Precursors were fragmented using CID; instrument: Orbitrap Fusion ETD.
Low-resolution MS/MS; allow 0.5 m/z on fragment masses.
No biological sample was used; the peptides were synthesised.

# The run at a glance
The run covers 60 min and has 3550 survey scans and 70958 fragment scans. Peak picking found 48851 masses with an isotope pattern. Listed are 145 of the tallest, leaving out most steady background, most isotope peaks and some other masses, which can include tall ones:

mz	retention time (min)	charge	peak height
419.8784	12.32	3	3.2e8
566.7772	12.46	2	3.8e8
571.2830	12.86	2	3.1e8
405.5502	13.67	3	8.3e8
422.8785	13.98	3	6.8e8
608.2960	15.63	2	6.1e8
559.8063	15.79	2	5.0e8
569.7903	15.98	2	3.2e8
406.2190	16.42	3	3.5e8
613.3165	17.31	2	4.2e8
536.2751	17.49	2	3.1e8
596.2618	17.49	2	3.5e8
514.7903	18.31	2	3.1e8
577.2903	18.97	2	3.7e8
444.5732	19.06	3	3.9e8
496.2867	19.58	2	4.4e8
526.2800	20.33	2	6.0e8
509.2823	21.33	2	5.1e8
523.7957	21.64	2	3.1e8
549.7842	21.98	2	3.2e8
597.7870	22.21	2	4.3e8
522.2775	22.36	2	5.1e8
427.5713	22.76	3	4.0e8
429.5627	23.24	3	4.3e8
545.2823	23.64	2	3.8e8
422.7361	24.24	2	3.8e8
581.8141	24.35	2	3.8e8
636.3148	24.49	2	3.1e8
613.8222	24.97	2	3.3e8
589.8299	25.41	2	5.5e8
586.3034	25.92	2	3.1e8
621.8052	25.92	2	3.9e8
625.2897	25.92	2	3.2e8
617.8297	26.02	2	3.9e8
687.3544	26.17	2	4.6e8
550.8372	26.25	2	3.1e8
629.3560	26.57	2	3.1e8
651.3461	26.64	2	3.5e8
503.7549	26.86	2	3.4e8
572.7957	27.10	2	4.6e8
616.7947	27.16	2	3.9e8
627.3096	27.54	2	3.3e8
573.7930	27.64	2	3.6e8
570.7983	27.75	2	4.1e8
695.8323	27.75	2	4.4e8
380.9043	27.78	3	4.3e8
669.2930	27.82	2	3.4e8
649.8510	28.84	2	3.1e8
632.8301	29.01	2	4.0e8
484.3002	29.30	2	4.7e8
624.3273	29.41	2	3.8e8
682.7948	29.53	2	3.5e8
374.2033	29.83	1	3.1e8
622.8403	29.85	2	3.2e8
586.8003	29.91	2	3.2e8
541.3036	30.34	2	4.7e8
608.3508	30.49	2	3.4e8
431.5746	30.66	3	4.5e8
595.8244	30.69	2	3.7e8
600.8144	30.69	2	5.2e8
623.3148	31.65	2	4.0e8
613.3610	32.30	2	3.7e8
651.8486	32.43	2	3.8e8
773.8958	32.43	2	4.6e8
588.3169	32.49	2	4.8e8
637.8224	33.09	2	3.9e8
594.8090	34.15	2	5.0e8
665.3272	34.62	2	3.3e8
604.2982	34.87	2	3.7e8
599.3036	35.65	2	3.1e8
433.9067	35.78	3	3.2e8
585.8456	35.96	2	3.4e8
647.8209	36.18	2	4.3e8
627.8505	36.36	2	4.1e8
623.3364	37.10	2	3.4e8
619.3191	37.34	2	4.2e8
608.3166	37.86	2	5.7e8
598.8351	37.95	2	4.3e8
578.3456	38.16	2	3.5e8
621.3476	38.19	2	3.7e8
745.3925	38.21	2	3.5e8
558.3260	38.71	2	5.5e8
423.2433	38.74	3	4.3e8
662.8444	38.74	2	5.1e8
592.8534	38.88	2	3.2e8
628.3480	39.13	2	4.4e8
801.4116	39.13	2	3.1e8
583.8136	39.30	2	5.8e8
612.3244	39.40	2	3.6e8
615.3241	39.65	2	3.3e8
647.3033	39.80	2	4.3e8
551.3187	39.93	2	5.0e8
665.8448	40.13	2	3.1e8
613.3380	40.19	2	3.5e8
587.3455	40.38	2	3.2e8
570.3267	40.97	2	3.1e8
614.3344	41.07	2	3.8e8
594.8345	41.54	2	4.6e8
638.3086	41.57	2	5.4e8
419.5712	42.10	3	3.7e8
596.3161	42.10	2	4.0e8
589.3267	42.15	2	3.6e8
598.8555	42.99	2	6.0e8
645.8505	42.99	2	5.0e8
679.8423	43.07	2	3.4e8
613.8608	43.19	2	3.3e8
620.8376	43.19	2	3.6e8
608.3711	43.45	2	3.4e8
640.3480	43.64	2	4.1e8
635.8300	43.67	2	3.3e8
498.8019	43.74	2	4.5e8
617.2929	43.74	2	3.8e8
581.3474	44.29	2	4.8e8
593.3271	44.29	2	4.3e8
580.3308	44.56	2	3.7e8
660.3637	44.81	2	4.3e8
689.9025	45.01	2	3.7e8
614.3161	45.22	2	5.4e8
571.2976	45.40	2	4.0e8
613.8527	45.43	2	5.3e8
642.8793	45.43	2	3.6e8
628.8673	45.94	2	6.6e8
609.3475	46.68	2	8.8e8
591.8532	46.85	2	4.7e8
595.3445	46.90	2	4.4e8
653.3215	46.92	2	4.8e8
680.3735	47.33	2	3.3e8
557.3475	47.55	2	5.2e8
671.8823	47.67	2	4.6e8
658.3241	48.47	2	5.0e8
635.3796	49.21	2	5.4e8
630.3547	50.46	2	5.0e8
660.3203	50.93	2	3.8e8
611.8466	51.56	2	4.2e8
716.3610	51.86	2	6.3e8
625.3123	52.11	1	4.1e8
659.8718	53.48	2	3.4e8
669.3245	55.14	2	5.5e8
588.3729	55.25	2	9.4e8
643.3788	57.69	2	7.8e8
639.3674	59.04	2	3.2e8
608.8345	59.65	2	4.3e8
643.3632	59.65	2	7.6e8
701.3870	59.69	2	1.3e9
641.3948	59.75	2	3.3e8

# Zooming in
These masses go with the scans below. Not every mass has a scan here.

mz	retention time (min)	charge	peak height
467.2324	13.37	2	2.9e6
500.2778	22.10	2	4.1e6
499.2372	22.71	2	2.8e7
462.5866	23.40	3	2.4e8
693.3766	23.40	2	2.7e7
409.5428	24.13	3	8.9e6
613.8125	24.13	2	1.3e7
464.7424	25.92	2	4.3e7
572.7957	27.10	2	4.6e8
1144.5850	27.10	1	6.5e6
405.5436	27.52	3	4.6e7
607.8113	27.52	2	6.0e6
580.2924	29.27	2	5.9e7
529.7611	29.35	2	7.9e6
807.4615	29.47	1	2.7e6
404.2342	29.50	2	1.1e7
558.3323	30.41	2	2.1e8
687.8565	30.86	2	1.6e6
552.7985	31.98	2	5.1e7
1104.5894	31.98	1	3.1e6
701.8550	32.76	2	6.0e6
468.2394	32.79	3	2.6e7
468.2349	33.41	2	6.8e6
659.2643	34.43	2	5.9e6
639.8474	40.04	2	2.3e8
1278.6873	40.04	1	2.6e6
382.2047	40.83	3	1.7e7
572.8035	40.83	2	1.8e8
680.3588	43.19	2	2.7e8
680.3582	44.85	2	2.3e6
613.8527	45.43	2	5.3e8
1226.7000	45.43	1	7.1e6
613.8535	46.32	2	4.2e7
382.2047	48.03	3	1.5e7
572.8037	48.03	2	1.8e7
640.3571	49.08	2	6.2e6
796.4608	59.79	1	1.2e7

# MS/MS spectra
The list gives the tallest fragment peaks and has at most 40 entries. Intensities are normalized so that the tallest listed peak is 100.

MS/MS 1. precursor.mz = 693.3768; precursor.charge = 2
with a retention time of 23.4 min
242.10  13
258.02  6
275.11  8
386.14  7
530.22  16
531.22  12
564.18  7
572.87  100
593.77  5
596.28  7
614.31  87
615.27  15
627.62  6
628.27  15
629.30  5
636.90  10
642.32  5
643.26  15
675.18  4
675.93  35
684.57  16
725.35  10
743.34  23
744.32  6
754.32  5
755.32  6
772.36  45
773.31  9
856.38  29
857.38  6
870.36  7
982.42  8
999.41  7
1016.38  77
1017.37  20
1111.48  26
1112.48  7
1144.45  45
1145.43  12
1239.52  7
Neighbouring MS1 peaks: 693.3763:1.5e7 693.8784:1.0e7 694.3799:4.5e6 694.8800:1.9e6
Peak identities:
* 572.87 = y(9)²⁺
* 614.31 = y(5)
* 1016.38 = y(8)
* 1144.45 = y(9)
* 772.36 = b(6)
* 856.38 = y(7)
* 1111.48 = b(9)
* 743.34 = y(6)
* 1017.37 = y(8) isotope
* 530.22 = b(4)
* 684.57 = prec-H2O²⁺
* 615.27 = y(5) isotope
* 643.26 = b(5)
* 242.10 = b(2)
* 1145.43 = y(9) isotope
* 725.35 = y(6)-H2O
* 636.90 = y(10)²⁺
* 773.31 = b(6) isotope
* 275.11 = y(2)
* 982.42 = b(8)
* 1239.52 = b(10)
* 1112.48 = b(9) isotope
* 999.41 = y(8)-NH3
* 386.14 = y(3)-H2O
* 596.28 = y(5)-H2O
* 755.32 = b(6)-NH3
* 258.02 = y(2)-NH3
* 857.38 = y(7) isotope
* 754.32 = b(6)-H2O
Candidate sequences:
#1 LQKC[+57.0215]LEPLEQK, 0.99

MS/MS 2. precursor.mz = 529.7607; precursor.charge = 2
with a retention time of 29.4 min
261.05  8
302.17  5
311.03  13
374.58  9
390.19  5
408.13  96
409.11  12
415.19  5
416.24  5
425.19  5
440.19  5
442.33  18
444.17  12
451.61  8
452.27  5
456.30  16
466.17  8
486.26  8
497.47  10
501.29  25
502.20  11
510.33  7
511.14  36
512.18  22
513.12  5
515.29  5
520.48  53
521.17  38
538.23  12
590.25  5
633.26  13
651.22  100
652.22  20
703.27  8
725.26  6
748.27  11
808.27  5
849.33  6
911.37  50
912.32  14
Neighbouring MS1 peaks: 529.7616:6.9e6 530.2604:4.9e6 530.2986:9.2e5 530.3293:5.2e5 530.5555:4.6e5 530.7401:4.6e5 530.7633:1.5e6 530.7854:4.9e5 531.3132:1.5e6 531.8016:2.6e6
Peak identities:
* 651.22 = b(6)
* 408.13 = y(3)
* 520.48 = prec-H2O²⁺
* 911.37 = b(8)
* 521.17 = y(4)
* 652.22 = b(6) isotope
* 456.30 = b(8)²⁺
* 912.32 = b(8) isotope
* 311.03 = y(2)
* 633.26 = b(6)-H2O
* 538.23 = b(5)
* 748.27 = b(7)
* 374.58 = b(7)²⁺
* 390.19 = y(3)-H2O
* 808.27 = y(7)
Candidate sequences:
#1 IHTGELPYE, 0.99

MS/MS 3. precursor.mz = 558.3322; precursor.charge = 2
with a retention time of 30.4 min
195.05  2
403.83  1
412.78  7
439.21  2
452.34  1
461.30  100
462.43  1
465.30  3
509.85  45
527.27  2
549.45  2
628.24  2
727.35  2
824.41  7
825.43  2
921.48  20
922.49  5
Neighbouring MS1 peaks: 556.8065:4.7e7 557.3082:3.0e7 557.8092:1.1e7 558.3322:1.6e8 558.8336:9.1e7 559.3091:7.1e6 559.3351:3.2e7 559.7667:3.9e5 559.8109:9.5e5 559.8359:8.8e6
Peak identities:
* 461.30 = y(9)²⁺
* 509.85 = y(10)²⁺
* 921.48 = y(9)
* 412.78 = y(8)²⁺
* 824.41 = y(8)
* 922.49 = y(9) isotope
* 527.27 = y(5)
* 628.24 = y(6)
* 195.05 = b(2)
* 825.43 = y(8) isotope
Candidate sequences:
#1 PPPPVTPAALR, 0.99

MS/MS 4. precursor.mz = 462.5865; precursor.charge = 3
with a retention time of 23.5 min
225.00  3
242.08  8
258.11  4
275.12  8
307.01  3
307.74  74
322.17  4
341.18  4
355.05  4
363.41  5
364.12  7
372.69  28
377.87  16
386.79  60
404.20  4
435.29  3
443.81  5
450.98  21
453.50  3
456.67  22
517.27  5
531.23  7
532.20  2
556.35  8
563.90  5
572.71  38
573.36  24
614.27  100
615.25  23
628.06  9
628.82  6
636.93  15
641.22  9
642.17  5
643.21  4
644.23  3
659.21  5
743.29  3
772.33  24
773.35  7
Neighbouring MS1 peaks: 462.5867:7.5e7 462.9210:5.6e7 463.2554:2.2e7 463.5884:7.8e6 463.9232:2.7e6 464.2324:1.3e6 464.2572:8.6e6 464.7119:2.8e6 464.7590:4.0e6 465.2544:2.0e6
The same neutral mass as scan 1, in a different charge state and at about the same time. The peaks in common include that scan's b(2), b(6), y(2), y(5), y(6), y(9)²⁺ and y(10)²⁺.
Peak identities:
* 614.27 = y(5)
* 307.74 = y(5)²⁺
* 386.79 = b(6)²⁺
* 572.71 = y(9)²⁺
* 372.69 = y(6)²⁺
* 772.33 = b(6)
* 615.25 = y(5) isotope
* 456.67 = prec-H2O³⁺
* 377.87 = b(6)-H2O²⁺
* 636.93 = y(10)²⁺
* 628.06 = y(10)-H2O²⁺
* 242.08 = b(2)
* 556.35 = b(9)²⁺
* 275.12 = y(2)
* 773.35 = b(6) isotope
* 517.27 = y(4)
* 258.11 = y(2)-NH3
* 322.17 = b(5)²⁺
* 404.20 = y(3)
* 225.00 = b(2)-NH3
* 743.29 = y(6)
* 435.29 = b(7)²⁺
Candidate sequences:
#1 LQKC[+57.0215]LEPLEQK, 0.99

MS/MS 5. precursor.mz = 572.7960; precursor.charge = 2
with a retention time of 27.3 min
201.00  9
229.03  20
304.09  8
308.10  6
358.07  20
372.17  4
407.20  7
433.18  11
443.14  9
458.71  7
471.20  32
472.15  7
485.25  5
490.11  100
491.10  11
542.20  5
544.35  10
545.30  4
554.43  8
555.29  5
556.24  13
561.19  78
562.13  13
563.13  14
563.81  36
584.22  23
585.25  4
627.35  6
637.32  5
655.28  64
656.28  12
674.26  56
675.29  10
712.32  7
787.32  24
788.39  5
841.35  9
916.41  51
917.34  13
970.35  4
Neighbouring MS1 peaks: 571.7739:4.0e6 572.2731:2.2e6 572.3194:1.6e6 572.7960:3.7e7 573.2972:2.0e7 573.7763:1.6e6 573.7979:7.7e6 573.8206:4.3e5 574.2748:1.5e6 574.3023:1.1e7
Peak identities:
* 490.11 = y(4)
* 561.19 = y(5)
* 655.28 = b(6)
* 674.26 = y(6)
* 916.41 = y(8)
* 563.81 = prec-H2O²⁺
* 471.20 = b(4)
* 787.32 = y(7)
* 584.22 = b(5)
* 358.07 = b(3)
* 229.03 = b(2)
* 556.24 = a(5)
* 562.13 = y(5) isotope
* 917.34 = y(8) isotope
* 433.18 = y(3)
* 491.10 = y(4) isotope
* 675.29 = y(6) isotope
* 443.14 = a(4)
* 841.35 = b(8)
* 201.00 = a(2)
* 304.09 = y(2)
* 712.32 = b(7)
* 458.71 = y(8)²⁺
* 627.35 = a(6)
* 637.32 = b(6)-H2O
* 788.39 = y(7) isotope
* 585.25 = b(5) isotope
* 970.35 = b(9)
Candidate sequences:
#1 VEEILAGEER, 0.99

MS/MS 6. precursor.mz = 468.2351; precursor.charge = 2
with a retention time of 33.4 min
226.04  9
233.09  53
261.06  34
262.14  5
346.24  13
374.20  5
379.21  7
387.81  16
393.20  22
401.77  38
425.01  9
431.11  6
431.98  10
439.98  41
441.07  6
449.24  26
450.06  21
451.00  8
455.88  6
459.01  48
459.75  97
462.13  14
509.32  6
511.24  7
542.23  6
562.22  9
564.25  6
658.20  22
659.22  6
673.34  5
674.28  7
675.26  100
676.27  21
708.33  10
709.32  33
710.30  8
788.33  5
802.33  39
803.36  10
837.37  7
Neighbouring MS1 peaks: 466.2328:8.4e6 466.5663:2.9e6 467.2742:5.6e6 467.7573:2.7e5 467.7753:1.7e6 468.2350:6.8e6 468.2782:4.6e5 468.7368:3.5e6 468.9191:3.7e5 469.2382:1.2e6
Peak identities:
* 675.26 = y(5)
* 233.09 = a(2)
* 459.01 = prec-H2O²⁺
* 802.33 = b(6)
* 401.77 = b(6)²⁺
* 261.06 = b(2)
* 658.20 = y(5)-NH3
* 676.27 = y(5) isotope
* 346.24 = a(3)
* 803.36 = b(6) isotope
* 562.22 = y(4)
* 425.01 = y(3)
* 674.28 = b(5)
* 511.24 = b(4)
* 659.22 = y(5)-NH3 isotope
* 788.33 = y(6)
* 374.20 = b(3)
Candidate sequences:
#1 FILHYQD, 0.99

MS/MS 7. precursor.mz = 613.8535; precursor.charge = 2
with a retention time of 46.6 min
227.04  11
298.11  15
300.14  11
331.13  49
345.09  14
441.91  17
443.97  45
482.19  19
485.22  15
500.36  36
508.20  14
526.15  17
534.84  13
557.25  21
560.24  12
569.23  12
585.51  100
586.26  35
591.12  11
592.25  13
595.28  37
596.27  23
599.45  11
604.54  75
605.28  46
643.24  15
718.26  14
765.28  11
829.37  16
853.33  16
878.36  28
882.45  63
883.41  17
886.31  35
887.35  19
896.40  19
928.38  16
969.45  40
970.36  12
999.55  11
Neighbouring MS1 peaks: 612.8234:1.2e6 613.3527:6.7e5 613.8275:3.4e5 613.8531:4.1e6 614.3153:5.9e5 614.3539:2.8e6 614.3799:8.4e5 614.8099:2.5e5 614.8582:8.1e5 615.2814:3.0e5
Peak identities:
* 604.54 = prec-H2O²⁺
* 882.45 = y(8)
* 331.13 = y(3)
* 969.45 = y(9)
* 878.36 = b(9)-H2O
* 557.25 = y(5)
* 896.40 = b(9)
* 441.91 = y(8)²⁺
* 883.41 = y(8) isotope
* 485.22 = y(9)²⁺
* 345.09 = b(4)
* 534.84 = y(10)²⁺
* 970.36 = y(9) isotope
* 765.28 = b(8)-H2O
Candidate sequences:
#1 ASVSPLDLLPSK, 0.99

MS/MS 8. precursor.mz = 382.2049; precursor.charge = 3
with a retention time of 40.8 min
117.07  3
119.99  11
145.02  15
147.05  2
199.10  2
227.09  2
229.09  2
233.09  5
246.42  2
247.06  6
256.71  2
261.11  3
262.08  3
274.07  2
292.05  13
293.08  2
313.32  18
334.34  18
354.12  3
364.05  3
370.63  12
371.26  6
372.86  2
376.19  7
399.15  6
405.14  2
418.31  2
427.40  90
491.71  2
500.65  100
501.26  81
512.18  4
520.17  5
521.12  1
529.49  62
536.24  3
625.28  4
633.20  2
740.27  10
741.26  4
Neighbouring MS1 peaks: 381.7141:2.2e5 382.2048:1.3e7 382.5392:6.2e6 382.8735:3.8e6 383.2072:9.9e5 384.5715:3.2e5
Peak identities:
* 500.65 = y(8)²⁺
* 427.40 = y(7)²⁺
* 529.49 = y(9)²⁺
* 334.34 = y(8)³⁺
* 313.32 = y(5)²⁺
* 145.02 = b(2)
* 292.05 = b(3)
* 370.63 = y(6)²⁺
* 119.99 = immonium F
* 740.27 = y(6)
* 376.19 = prec-H2O³⁺
* 399.15 = y(3)
* 520.17 = b(5)
* 512.18 = y(4)
* 741.26 = y(6) isotope
* 625.28 = y(5)
* 117.07 = a(2)
* 274.07 = b(3)-H2O
* 418.31 = y(7)-H2O²⁺
* 633.20 = b(6)
* 405.14 = b(4)
* 147.05 = y(1)
* 521.12 = b(5) isotope
Candidate sequences:
#1 SGFIDLLHDK, 0.99

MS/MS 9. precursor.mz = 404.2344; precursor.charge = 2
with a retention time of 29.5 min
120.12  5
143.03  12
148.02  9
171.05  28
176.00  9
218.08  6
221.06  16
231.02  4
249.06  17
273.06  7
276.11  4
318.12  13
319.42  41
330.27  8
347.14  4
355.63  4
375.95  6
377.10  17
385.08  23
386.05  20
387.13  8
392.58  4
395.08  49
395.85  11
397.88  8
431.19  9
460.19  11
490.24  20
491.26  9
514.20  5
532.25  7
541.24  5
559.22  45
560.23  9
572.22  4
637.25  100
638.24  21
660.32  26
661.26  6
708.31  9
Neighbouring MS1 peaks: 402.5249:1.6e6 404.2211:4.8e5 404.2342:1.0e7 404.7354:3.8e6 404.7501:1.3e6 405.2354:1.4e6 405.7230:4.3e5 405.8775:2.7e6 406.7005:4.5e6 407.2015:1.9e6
Peak identities:
* 637.25 = y(5)
* 395.08 = prec-H2O²⁺
* 319.42 = y(5)²⁺
* 171.05 = b(2)
* 660.32 = b(6)
* 638.24 = y(5) isotope
* 490.24 = y(4)
* 377.10 = y(3)
* 318.12 = b(3)
* 143.03 = a(2)
* 148.02 = y(1)
* 491.26 = y(4) isotope
* 708.31 = y(6)
* 431.19 = b(4)
* 532.25 = b(5)
* 661.26 = b(6) isotope
* 514.20 = b(5)-H2O
* 120.12 = immonium F
* 276.11 = y(2)
Candidate sequences:
#1 VAFLTKE, 0.99

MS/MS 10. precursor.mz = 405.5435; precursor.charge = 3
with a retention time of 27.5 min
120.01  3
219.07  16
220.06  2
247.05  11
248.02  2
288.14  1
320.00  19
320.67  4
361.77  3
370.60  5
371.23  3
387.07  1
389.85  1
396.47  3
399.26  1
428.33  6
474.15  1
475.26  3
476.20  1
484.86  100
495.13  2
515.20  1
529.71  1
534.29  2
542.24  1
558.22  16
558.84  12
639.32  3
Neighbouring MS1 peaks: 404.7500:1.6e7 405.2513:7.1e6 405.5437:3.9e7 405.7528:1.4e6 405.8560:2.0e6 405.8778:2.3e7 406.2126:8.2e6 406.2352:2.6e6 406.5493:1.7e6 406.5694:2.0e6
Peak identities:
* 484.86 = y(8)²⁺
* 558.22 = y(9)²⁺
* 219.07 = a(2)
* 247.05 = b(2)
* 428.33 = y(7)²⁺
* 370.60 = y(6)²⁺
* 475.26 = b(4)
* 361.77 = y(6)-H2O²⁺
* 120.01 = immonium F
* 476.20 = b(4) isotope
Candidate sequences:
#1 VFIDEHGEIR, 0.99

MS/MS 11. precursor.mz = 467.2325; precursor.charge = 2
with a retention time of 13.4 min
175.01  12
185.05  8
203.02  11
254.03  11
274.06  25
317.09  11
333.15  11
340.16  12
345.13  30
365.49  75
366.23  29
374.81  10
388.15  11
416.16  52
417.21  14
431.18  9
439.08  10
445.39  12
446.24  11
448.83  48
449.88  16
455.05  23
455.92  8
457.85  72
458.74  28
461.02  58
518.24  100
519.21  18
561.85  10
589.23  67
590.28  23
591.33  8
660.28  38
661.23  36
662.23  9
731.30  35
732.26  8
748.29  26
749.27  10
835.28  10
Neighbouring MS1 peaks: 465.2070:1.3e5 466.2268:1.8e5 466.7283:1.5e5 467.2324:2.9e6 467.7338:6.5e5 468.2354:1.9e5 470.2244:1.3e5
Peak identities:
* 518.24 = y(6)
* 457.85 = prec-H2O²⁺
* 589.23 = y(7)
* 461.02 = y(5)
* 416.16 = b(5)
* 660.28 = y(8)
* 731.30 = y(9)
* 345.13 = b(4)
* 366.23 = y(9)²⁺
* 274.06 = b(3)
* 590.28 = y(7) isotope
* 455.05 = b(6)-H2O
* 519.21 = y(6) isotope
* 417.21 = b(5) isotope
* 175.01 = a(2) or y(1)
* 317.09 = a(4)
* 388.15 = a(5)
* 203.02 = b(2)
* 333.15 = y(3)
* 455.92 = b(6)-H2O isotope
* 732.26 = y(9) isotope
* 185.05 = b(2)-H2O
Candidate sequences:
#1 MAAAAGGAASR, 0.99

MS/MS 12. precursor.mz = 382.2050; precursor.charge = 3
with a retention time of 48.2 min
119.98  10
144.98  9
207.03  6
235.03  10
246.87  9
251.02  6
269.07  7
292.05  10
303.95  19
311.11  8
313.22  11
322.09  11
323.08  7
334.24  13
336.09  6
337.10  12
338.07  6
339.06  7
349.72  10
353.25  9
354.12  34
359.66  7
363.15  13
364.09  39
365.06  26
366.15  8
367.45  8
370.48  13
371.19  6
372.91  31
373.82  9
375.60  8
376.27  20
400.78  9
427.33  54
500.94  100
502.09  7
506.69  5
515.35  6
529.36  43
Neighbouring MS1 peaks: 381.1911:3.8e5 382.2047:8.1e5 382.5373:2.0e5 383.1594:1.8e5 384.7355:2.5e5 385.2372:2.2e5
Same precursor as scan 8, but 7 min later. Recurring here: that scan's b(2), b(3), y(5)²⁺, y(7)²⁺, y(8)²⁺ and y(9)²⁺.
Peak identities:
* 500.94 = y(8)²⁺
* 427.33 = y(7)²⁺
* 529.36 = y(9)²⁺
* 376.27 = prec-H2O³⁺
* 313.22 = y(5)²⁺
* 119.98 = immonium F
* 292.05 = b(3)
* 144.98 = b(2)
Candidate sequences:
#1 SGFIDLLHDK, 0.99

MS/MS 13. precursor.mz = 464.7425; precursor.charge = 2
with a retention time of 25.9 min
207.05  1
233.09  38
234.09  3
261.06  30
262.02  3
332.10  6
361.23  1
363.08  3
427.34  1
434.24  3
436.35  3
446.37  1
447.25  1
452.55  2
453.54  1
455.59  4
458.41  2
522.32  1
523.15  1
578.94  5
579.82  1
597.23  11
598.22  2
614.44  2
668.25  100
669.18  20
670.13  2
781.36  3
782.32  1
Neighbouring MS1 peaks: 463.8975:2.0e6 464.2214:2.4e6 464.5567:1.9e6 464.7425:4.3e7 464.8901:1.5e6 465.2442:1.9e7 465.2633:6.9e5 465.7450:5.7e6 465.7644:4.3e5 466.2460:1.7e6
Peak identities:
* 668.25 = y(6)
* 233.09 = a(2)
* 261.06 = b(2)
* 669.18 = y(6) isotope
* 597.23 = y(5)
* 332.10 = b(3)
* 234.09 = y(2)
* 781.36 = y(7)
* 434.24 = y(4)
* 598.22 = y(5) isotope
Candidate sequences:
#1 FLAYEASK, 0.99

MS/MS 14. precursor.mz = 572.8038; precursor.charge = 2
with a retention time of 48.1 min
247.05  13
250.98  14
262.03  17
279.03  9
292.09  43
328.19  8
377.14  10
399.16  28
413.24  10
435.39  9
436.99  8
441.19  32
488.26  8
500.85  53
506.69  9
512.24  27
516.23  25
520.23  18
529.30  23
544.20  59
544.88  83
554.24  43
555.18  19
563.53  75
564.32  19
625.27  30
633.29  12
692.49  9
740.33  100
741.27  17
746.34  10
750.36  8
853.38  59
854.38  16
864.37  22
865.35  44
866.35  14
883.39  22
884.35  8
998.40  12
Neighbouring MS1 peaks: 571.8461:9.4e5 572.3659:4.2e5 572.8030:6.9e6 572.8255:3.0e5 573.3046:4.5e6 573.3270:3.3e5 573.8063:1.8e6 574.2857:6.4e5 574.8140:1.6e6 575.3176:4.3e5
The same neutral mass as scan 12, at another charge and at about the same time. Recurring here: scan 12's b(3), y(8)²⁺ and y(9)²⁺.
Peak identities:
* 740.33 = y(6)
* 563.53 = prec-H2O²⁺
* 853.38 = y(7)
* 500.85 = y(8)²⁺
* 865.35 = b(8)-H2O
* 292.09 = b(3)
* 625.27 = y(5)
* 399.16 = y(3)
* 512.24 = y(4)
* 529.30 = y(9)²⁺
* 883.39 = b(8)
* 520.23 = b(5)
* 741.27 = y(6) isotope
* 262.03 = y(2)
* 854.38 = y(7) isotope
* 866.35 = b(8)-H2O isotope
* 998.40 = b(9)
* 633.29 = b(6)
* 746.34 = b(7)
* 377.14 = a(4)
* 884.35 = b(8) isotope
Candidate sequences:
#1 SGFIDLLHDK, 0.99

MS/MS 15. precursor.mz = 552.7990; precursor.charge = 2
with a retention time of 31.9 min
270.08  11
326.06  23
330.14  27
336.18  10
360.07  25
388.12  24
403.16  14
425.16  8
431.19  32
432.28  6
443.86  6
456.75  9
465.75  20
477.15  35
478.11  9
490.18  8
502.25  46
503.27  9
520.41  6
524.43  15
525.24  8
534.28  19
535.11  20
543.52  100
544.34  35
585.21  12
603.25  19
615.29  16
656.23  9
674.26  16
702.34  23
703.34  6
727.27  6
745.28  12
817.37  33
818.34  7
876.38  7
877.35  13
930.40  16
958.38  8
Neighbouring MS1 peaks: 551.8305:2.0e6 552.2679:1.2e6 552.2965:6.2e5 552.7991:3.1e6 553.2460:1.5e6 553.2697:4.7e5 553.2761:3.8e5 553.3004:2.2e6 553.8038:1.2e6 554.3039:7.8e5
Peak identities:
* 543.52 = prec-H2O²⁺
* 502.25 = y(5)
* 817.37 = y(8)
* 431.19 = y(4)
* 360.07 = y(3)
* 702.34 = y(7)
* 465.75 = y(9)²⁺
* 603.25 = b(6)
* 615.29 = y(6)
* 930.40 = y(9)
* 674.26 = b(7)
* 403.16 = b(4)
* 745.28 = b(8)
* 585.21 = b(6)-H2O
* 270.08 = b(3)-H2O
* 503.27 = y(5) isotope
* 656.23 = b(7)-H2O
* 490.18 = b(5)
* 958.38 = b(10)
* 818.34 = y(8) isotope
* 703.34 = y(7) isotope
* 727.27 = b(8)-H2O
* 432.28 = y(4) isotope
Candidate sequences:
#1 SSLDSLAANVK, 0.99

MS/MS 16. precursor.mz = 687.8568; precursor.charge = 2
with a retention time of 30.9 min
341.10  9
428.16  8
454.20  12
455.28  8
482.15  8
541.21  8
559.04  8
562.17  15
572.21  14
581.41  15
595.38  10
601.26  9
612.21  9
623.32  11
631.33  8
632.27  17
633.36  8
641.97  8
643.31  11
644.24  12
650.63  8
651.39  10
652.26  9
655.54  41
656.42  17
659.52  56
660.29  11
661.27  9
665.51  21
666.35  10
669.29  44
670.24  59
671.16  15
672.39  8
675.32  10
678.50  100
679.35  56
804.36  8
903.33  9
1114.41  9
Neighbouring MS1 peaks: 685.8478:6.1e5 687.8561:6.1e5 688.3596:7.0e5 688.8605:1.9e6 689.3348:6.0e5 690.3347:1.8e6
Peak identities: -
Candidate sequences: unknown

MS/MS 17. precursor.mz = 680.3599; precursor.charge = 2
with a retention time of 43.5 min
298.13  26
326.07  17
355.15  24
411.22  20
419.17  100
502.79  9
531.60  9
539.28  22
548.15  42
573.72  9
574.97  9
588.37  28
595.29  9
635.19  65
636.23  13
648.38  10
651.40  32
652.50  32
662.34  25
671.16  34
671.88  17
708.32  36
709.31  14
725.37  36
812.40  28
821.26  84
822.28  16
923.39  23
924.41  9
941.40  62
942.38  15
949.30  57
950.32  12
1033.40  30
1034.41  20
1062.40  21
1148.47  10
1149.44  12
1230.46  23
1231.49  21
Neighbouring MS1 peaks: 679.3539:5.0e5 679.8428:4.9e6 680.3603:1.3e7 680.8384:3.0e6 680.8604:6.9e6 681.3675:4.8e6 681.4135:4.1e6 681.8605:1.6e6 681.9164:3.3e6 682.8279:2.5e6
Peak identities:
* 419.17 = y(3)
* 821.26 = y(6)
* 635.19 = y(5)
* 941.40 = b(8)
* 949.30 = y(7)
* 548.15 = y(4)
* 708.32 = b(6)-NH3
* 725.37 = b(6)
* 671.16 = prec-H2O²⁺
* 812.40 = b(7)
* 588.37 = y(9)²⁺
* 298.13 = b(3)
* 923.39 = b(8)-H2O
* 539.28 = b(5)
* 1062.40 = y(8)
* 411.22 = b(4)
* 822.28 = y(6) isotope
* 942.38 = b(8) isotope
* 709.31 = b(6)-NH3 isotope
* 636.23 = y(5) isotope
* 950.32 = y(7) isotope
* 531.60 = y(8)²⁺
Candidate sequences:
#1 ALLLQWSEPM[+15.9949]R, 0.99

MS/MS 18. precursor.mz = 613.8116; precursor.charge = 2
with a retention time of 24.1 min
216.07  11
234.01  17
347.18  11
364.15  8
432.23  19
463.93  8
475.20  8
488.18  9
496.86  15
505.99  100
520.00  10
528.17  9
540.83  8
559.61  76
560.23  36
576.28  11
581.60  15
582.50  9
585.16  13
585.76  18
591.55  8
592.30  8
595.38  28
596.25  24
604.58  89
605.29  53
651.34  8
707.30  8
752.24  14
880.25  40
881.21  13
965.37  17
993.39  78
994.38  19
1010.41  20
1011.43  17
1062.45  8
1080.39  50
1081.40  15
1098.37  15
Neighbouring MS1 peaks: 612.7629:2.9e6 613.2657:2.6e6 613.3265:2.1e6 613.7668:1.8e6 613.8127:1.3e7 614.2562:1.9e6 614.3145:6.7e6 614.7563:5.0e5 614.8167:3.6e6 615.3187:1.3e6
Peak identities:
* 604.58 = prec-H2O²⁺
* 993.39 = b(8)
* 1080.39 = b(9)
* 880.25 = b(7)
* 994.38 = b(8) isotope
* 234.01 = y(2)
* 965.37 = a(8)
* 496.86 = y(8)²⁺
* 1081.40 = b(9) isotope
* 752.24 = b(6)
* 881.21 = b(7) isotope
* 347.18 = y(3)
* 216.07 = y(2)-H2O
* 576.28 = y(5)
* 707.30 = y(6)
* 540.83 = b(9)²⁺
* 1062.45 = b(9)-H2O
* 475.20 = y(4)
* 364.15 = b(3)
Candidate sequences:
#1 SFERMTQLSK, 0.99

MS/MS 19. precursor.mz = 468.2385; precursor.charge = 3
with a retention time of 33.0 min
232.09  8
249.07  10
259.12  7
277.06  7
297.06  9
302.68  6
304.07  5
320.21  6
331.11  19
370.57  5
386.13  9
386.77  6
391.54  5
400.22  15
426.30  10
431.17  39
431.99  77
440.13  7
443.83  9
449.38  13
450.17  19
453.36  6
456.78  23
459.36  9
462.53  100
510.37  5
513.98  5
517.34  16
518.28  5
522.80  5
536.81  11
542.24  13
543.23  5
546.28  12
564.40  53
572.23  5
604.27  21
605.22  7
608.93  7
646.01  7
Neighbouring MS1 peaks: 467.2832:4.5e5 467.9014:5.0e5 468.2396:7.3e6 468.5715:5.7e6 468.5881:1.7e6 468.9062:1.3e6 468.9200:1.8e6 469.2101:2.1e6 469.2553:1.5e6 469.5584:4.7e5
Peak identities:
* 462.53 = prec-H2O³⁺
* 431.17 = y(7)²⁺
* 604.27 = y(5)
* 331.11 = y(3)
* 517.34 = y(4)
* 400.22 = b(6)²⁺
* 542.24 = b(4)
* 536.81 = b(8)²⁺
* 297.06 = b(2)-H2O
* 443.83 = b(7)²⁺
* 232.09 = y(2)
* 608.93 = y(10)²⁺
* 605.22 = y(5) isotope
* 259.12 = y(4)²⁺
* 302.68 = y(5)²⁺
* 320.21 = b(5)²⁺
* 543.23 = b(4) isotope
* 518.28 = y(4) isotope
Candidate sequences:
#1 WKNIPC[+57.0215]SWVGR, 0.99

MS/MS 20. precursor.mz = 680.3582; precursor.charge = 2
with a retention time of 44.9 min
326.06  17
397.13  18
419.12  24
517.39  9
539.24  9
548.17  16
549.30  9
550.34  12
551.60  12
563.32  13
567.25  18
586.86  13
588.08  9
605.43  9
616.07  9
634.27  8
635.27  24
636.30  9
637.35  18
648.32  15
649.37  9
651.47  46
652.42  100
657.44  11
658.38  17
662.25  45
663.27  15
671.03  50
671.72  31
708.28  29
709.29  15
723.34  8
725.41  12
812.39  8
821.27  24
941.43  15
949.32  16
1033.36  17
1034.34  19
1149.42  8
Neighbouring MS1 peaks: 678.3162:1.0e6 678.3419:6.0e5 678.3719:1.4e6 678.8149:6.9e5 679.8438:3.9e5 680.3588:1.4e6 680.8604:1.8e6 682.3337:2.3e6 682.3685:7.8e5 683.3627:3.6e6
The same precursor as scan 17. Shared peaks include that scan's b(6), b(7), b(8), y(3), y(4), y(5), y(6) and y(7).
Peak identities:
* 671.03 = prec-H2O²⁺
* 708.28 = b(6)-NH3
* 821.27 = y(6)
* 419.12 = y(3)
* 635.27 = y(5)
* 548.17 = y(4)
* 949.32 = y(7)
* 709.29 = b(6)-NH3 isotope
* 941.43 = b(8)
* 725.41 = b(6)
* 636.30 = y(5) isotope
* 539.24 = b(5)
* 812.39 = b(7)
Candidate sequences:
#1 ALLLQWSEPM[+15.9949]R, 0.99

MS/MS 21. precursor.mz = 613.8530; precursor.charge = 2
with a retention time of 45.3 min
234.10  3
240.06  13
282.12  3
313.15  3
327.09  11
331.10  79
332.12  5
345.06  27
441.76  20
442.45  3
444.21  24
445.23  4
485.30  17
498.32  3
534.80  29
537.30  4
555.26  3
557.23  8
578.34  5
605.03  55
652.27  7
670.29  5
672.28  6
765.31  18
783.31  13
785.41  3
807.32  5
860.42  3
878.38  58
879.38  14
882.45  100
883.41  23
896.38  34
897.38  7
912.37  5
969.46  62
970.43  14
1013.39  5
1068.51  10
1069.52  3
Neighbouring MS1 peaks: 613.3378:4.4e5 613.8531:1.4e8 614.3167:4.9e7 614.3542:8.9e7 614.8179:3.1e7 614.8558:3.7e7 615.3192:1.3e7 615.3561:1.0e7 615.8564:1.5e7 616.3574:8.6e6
Same precursor as scan 7. Shared peaks include scan 7's b(9), y(3), y(5), y(8), y(8)²⁺, y(9), y(9)²⁺ and y(10)²⁺.
Peak identities:
* 882.45 = y(8)
* 331.10 = y(3)
* 969.46 = y(9)
* 878.38 = b(9)-H2O
* 605.03 = prec-H2O²⁺
* 896.38 = b(9)
* 534.80 = y(10)²⁺
* 345.06 = b(4)
* 444.21 = y(4)
* 883.41 = y(8) isotope
* 441.76 = y(8)²⁺
* 765.31 = b(8)-H2O
* 485.30 = y(9)²⁺
* 970.43 = y(9) isotope
* 879.38 = b(9)-H2O isotope
* 240.06 = b(3)-H2O
* 783.31 = b(8)
* 327.09 = b(4)-H2O
* 1068.51 = y(10)
* 557.23 = y(5)
* 652.27 = b(7)-H2O
* 897.38 = b(9) isotope
* 672.28 = y(6)
* 670.29 = b(7)
* 578.34 = y(11)²⁺
* 445.23 = y(4) isotope
* 537.30 = b(6)-H2O
* 555.26 = b(6)
* 313.15 = y(3)-H2O
* 785.41 = y(7)
* 234.10 = y(2)
* 1069.52 = y(10) isotope
Candidate sequences:
#1 ASVSPLDLLPSK, 0.99

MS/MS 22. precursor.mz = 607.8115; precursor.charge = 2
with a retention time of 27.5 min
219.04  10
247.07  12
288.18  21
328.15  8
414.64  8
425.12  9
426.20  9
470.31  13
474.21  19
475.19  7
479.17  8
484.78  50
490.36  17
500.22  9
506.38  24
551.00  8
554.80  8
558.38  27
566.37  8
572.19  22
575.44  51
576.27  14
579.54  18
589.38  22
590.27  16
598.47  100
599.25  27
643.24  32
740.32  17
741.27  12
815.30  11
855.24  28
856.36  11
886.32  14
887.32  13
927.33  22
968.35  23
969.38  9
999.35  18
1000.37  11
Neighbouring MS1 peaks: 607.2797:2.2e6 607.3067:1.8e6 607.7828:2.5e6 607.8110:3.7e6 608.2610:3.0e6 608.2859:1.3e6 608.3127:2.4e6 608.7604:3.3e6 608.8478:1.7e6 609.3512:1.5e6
Same neutral mass as scan 10, at another charge and at about the same time. Shared peaks include scan 10's b(2), b(4), y(8)²⁺ and y(9)²⁺.
Peak identities:
* 598.47 = prec-H2O²⁺
* 484.78 = y(8)²⁺
* 855.24 = y(7)
* 558.38 = y(9)²⁺
* 968.35 = y(8)
* 927.33 = b(8)
* 288.18 = y(2)
* 474.21 = y(4)
* 740.32 = y(6)
* 247.07 = b(2)
* 856.36 = y(7) isotope
* 219.04 = a(2)
* 969.38 = y(8) isotope
* 475.19 = b(4)
Candidate sequences:
#1 VFIDEHGEIR, 0.99

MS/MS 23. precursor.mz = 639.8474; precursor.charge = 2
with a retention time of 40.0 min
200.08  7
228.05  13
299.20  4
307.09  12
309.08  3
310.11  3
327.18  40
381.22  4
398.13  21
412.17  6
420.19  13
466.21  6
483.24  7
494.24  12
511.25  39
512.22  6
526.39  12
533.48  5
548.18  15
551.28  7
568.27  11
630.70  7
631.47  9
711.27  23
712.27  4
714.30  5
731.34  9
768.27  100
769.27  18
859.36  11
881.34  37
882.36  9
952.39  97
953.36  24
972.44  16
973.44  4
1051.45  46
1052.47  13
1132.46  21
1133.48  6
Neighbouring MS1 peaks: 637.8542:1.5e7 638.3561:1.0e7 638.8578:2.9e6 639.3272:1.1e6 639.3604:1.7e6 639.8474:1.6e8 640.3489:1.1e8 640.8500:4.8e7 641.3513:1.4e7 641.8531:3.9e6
Peak identities:
* 768.27 = y(6)
* 952.39 = y(8)
* 1051.45 = y(9)
* 327.18 = b(3)
* 511.25 = b(5)
* 881.34 = y(7)
* 953.36 = y(8) isotope
* 711.27 = y(5)
* 1132.46 = b(10)
* 398.13 = b(4)
* 769.27 = y(6) isotope
* 972.44 = b(9)
* 548.18 = y(4)
* 420.19 = y(3)
* 1052.47 = y(9) isotope
* 228.05 = b(2)
* 494.24 = b(5)-NH3
* 307.09 = y(2)
* 526.39 = y(9)²⁺
* 568.27 = b(6)
* 859.36 = b(8)
* 731.34 = b(7)
* 882.36 = y(7) isotope
* 551.28 = b(6)-NH3
* 483.24 = a(5)
* 630.70 = prec-H2O²⁺
* 200.08 = a(2)
* 1133.48 = b(10) isotope
* 512.22 = b(5) isotope
* 714.30 = b(7)-NH3
* 973.44 = b(9) isotope
* 299.20 = a(3)
* 712.27 = y(5) isotope
* 381.22 = b(4)-NH3
* 309.08 = b(3)-H2O
Candidate sequences:
#1 NLVALGYQLC[+57.0215]K, 0.99

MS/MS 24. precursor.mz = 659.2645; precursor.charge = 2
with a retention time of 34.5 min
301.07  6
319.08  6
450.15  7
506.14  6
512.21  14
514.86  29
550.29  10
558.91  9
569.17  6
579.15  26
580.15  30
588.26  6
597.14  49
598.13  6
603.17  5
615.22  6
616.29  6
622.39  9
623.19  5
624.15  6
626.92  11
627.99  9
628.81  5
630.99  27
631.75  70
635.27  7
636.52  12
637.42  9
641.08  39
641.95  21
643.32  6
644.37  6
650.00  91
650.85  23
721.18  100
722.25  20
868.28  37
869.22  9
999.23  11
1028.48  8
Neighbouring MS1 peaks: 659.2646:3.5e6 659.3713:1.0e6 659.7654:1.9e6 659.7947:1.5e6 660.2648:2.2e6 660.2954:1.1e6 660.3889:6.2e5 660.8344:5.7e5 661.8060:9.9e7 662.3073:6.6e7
Peak identities:
* 721.18 = y(6)
* 650.00 = prec-H2O²⁺
* 597.14 = b(5)
* 868.28 = y(7)
* 580.15 = y(9)²⁺ or b(5)-NH3
* 630.99 = y(10)²⁺
* 579.15 = b(5)-H2O
* 722.25 = y(6) isotope
* 999.23 = y(8)
* 869.22 = y(7) isotope
* 450.15 = b(4)
* 598.13 = b(5) isotope
* 569.17 = a(5)
* 319.08 = b(3)
* 301.07 = b(3)-H2O
* 624.15 = y(5)
Candidate sequences:
#1 GTC[+57.0215]MFPSMC[+57.0215]AR, 0.99

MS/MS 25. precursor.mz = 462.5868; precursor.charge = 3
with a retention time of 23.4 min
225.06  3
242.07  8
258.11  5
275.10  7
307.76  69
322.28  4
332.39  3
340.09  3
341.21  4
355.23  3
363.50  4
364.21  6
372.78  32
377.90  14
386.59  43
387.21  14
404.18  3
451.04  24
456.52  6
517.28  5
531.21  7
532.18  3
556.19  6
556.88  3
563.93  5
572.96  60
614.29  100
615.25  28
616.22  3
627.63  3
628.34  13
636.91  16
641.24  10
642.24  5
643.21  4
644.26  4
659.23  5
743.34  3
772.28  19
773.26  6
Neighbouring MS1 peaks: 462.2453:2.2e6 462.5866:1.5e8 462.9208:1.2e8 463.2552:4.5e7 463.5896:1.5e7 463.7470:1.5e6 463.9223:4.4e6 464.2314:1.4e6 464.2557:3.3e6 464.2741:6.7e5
The same neutral mass as scan 1, in a different charge state and at about the same time. Shared peaks include that scan's b(2), b(6), y(2), y(5), y(6), y(9)²⁺ and y(10)²⁺.
Peak identities:
* 614.29 = y(5)
* 307.76 = y(5)²⁺
* 572.96 = y(9)²⁺
* 386.59 = b(6)²⁺
* 615.25 = y(5) isotope
* 772.28 = b(6)
* 636.91 = y(10)²⁺
* 377.90 = b(6)-H2O²⁺
* 242.07 = b(2)
* 275.10 = y(2)
* 773.26 = b(6) isotope
* 556.19 = b(9)²⁺
* 517.28 = y(4)
* 258.11 = y(2)-NH3
* 322.28 = b(5)²⁺
* 404.18 = y(3)
* 743.34 = y(6)
* 225.06 = b(2)-NH3
Candidate sequences:
#1 LQKC[+57.0215]LEPLEQK, 0.99

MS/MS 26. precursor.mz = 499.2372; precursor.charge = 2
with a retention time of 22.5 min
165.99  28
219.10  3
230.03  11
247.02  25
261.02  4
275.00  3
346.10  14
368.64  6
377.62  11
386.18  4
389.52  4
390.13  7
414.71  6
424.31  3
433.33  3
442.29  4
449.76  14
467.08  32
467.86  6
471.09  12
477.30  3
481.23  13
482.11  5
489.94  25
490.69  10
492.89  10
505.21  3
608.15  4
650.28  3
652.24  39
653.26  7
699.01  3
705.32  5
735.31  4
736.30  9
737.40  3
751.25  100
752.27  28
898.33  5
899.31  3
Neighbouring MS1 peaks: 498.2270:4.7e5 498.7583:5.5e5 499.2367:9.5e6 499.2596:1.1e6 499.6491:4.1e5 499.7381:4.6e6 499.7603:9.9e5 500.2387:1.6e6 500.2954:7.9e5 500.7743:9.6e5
Peak identities:
* 751.25 = y(6)
* 652.24 = y(5)
* 752.27 = y(6) isotope
* 489.94 = prec-H2O²⁺
* 247.02 = b(2)
* 346.10 = b(3)
* 230.03 = b(2)-NH3
* 653.26 = y(5) isotope
* 390.13 = y(3)
* 705.32 = b(6)-NH3
* 608.15 = b(5)
* 505.21 = y(4)
* 219.10 = a(2)
Candidate sequences:
#1 M[+15.9949]VVFDNEK, 0.95

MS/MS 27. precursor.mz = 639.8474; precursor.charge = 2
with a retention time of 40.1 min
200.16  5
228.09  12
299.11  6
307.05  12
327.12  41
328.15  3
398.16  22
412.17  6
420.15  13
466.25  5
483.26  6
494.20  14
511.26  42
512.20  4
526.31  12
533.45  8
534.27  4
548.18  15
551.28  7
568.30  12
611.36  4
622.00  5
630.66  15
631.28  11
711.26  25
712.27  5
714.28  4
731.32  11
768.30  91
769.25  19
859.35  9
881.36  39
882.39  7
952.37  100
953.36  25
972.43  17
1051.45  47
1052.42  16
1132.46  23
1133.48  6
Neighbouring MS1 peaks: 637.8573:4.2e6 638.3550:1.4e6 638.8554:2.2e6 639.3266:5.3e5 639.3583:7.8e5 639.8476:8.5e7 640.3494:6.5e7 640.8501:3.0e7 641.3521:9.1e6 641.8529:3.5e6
The same precursor as scan 23 and at about the same time. Recurring here: scan 23's y(3), y(4), y(5), y(6), y(7), y(8), y(9) and y(9)²⁺.
Peak identities:
* 952.37 = y(8)
* 768.30 = y(6)
* 1051.45 = y(9)
* 511.26 = b(5)
* 327.12 = b(3)
* 881.36 = y(7)
* 953.36 = y(8) isotope
* 711.26 = y(5)
* 1132.46 = b(10)
* 398.16 = b(4)
* 769.25 = y(6) isotope
* 972.43 = b(9)
* 1052.42 = y(9) isotope
* 630.66 = prec-H2O²⁺
* 548.18 = y(4)
* 494.20 = b(5)-NH3
* 420.15 = y(3)
* 307.05 = y(2)
* 568.30 = b(6)
* 228.09 = b(2)
* 526.31 = y(9)²⁺
* 731.32 = b(7)
* 859.35 = b(8)
* 882.39 = y(7) isotope
* 551.28 = b(6)-NH3
* 483.26 = a(5)
* 1133.48 = b(10) isotope
* 299.11 = a(3)
* 200.16 = a(2)
* 712.27 = y(5) isotope
* 512.20 = b(5) isotope
* 714.28 = b(7)-NH3
Candidate sequences:
#1 NLVALGYQLC[+57.0215]K, 0.99

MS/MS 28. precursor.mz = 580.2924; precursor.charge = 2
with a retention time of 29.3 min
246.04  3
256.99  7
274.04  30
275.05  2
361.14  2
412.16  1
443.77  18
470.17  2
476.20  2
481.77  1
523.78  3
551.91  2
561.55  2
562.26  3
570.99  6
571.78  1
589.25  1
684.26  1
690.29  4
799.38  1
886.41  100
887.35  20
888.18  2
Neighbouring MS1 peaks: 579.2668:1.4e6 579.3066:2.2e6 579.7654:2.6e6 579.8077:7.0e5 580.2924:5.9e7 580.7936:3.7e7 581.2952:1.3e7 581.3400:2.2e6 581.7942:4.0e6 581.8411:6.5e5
Peak identities:
* 886.41 = y(8)
* 274.04 = b(2)
* 887.35 = y(8) isotope
* 443.77 = y(8)²⁺
* 256.99 = b(2)-NH3
* 690.29 = y(6)
* 523.78 = y(9)²⁺
* 246.04 = a(2)
* 470.17 = b(4)
* 361.14 = y(3)
* 476.20 = y(4)
* 799.38 = b(7)
Candidate sequences:
#1 LC[+57.0215]PVTLDGER, 0.99

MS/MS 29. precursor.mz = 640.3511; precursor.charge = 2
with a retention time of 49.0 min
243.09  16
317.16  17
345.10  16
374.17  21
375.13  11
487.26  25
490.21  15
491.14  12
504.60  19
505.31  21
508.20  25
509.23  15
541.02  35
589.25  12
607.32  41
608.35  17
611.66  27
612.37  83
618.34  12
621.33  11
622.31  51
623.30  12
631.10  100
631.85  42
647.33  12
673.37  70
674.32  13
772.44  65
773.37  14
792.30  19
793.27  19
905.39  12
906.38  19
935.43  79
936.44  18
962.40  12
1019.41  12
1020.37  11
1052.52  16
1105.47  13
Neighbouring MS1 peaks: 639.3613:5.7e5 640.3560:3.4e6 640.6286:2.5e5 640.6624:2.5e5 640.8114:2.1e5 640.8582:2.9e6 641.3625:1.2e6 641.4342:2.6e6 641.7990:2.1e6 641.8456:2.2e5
Peak identities:
* 631.10 = prec-H2O²⁺
* 935.43 = y(7)
* 673.37 = y(5)
* 772.44 = y(6)
* 607.32 = b(6)
* 487.26 = y(4)
* 508.20 = b(5)
* 374.17 = y(3)
* 906.38 = b(8)
* 936.44 = y(7) isotope
* 608.35 = b(6) isotope
* 317.16 = a(4)
* 345.10 = b(4)
* 243.09 = y(2)-NH3
* 490.21 = b(5)-H2O
* 773.37 = y(6) isotope
* 674.32 = y(5) isotope
* 1105.47 = y(9) or a(10)
* 589.25 = b(6)-H2O
Candidate sequences:
#1 SSGLYVWINLK, 0.90

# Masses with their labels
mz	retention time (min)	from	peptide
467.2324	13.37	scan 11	MAAAAGGAASR
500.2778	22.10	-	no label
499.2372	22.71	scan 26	M[+15.9949]VVFDNEK
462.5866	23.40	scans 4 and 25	LQKC[+57.0215]LEPLEQK
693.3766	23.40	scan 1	LQKC[+57.0215]LEPLEQK
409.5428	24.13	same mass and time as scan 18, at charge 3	SFERMTQLSK
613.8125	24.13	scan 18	SFERMTQLSK
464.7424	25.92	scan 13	FLAYEASK
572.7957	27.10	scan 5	VEEILAGEER
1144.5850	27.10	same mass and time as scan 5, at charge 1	VEEILAGEER
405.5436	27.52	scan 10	VFIDEHGEIR
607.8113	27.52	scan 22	VFIDEHGEIR
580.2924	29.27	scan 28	LC[+57.0215]PVTLDGER
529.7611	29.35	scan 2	IHTGELPYE
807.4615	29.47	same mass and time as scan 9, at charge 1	VAFLTKE
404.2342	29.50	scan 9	VAFLTKE
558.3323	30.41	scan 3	PPPPVTPAALR
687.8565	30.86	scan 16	no label
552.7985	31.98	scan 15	SSLDSLAANVK
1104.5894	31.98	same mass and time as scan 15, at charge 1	SSLDSLAANVK
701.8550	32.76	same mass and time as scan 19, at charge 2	WKNIPC[+57.0215]SWVGR
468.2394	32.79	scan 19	WKNIPC[+57.0215]SWVGR
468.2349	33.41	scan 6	FILHYQD
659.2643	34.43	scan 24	GTC[+57.0215]MFPSMC[+57.0215]AR
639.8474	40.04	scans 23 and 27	NLVALGYQLC[+57.0215]K
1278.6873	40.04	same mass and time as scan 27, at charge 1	NLVALGYQLC[+57.0215]K
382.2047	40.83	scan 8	SGFIDLLHDK
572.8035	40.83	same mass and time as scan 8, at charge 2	SGFIDLLHDK
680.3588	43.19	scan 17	ALLLQWSEPM[+15.9949]R
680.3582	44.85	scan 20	ALLLQWSEPM[+15.9949]R
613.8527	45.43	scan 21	ASVSPLDLLPSK
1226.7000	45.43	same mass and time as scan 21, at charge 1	ASVSPLDLLPSK
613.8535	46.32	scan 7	ASVSPLDLLPSK
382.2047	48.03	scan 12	SGFIDLLHDK
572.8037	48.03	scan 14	SGFIDLLHDK
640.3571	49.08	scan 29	SSGLYVWINLK
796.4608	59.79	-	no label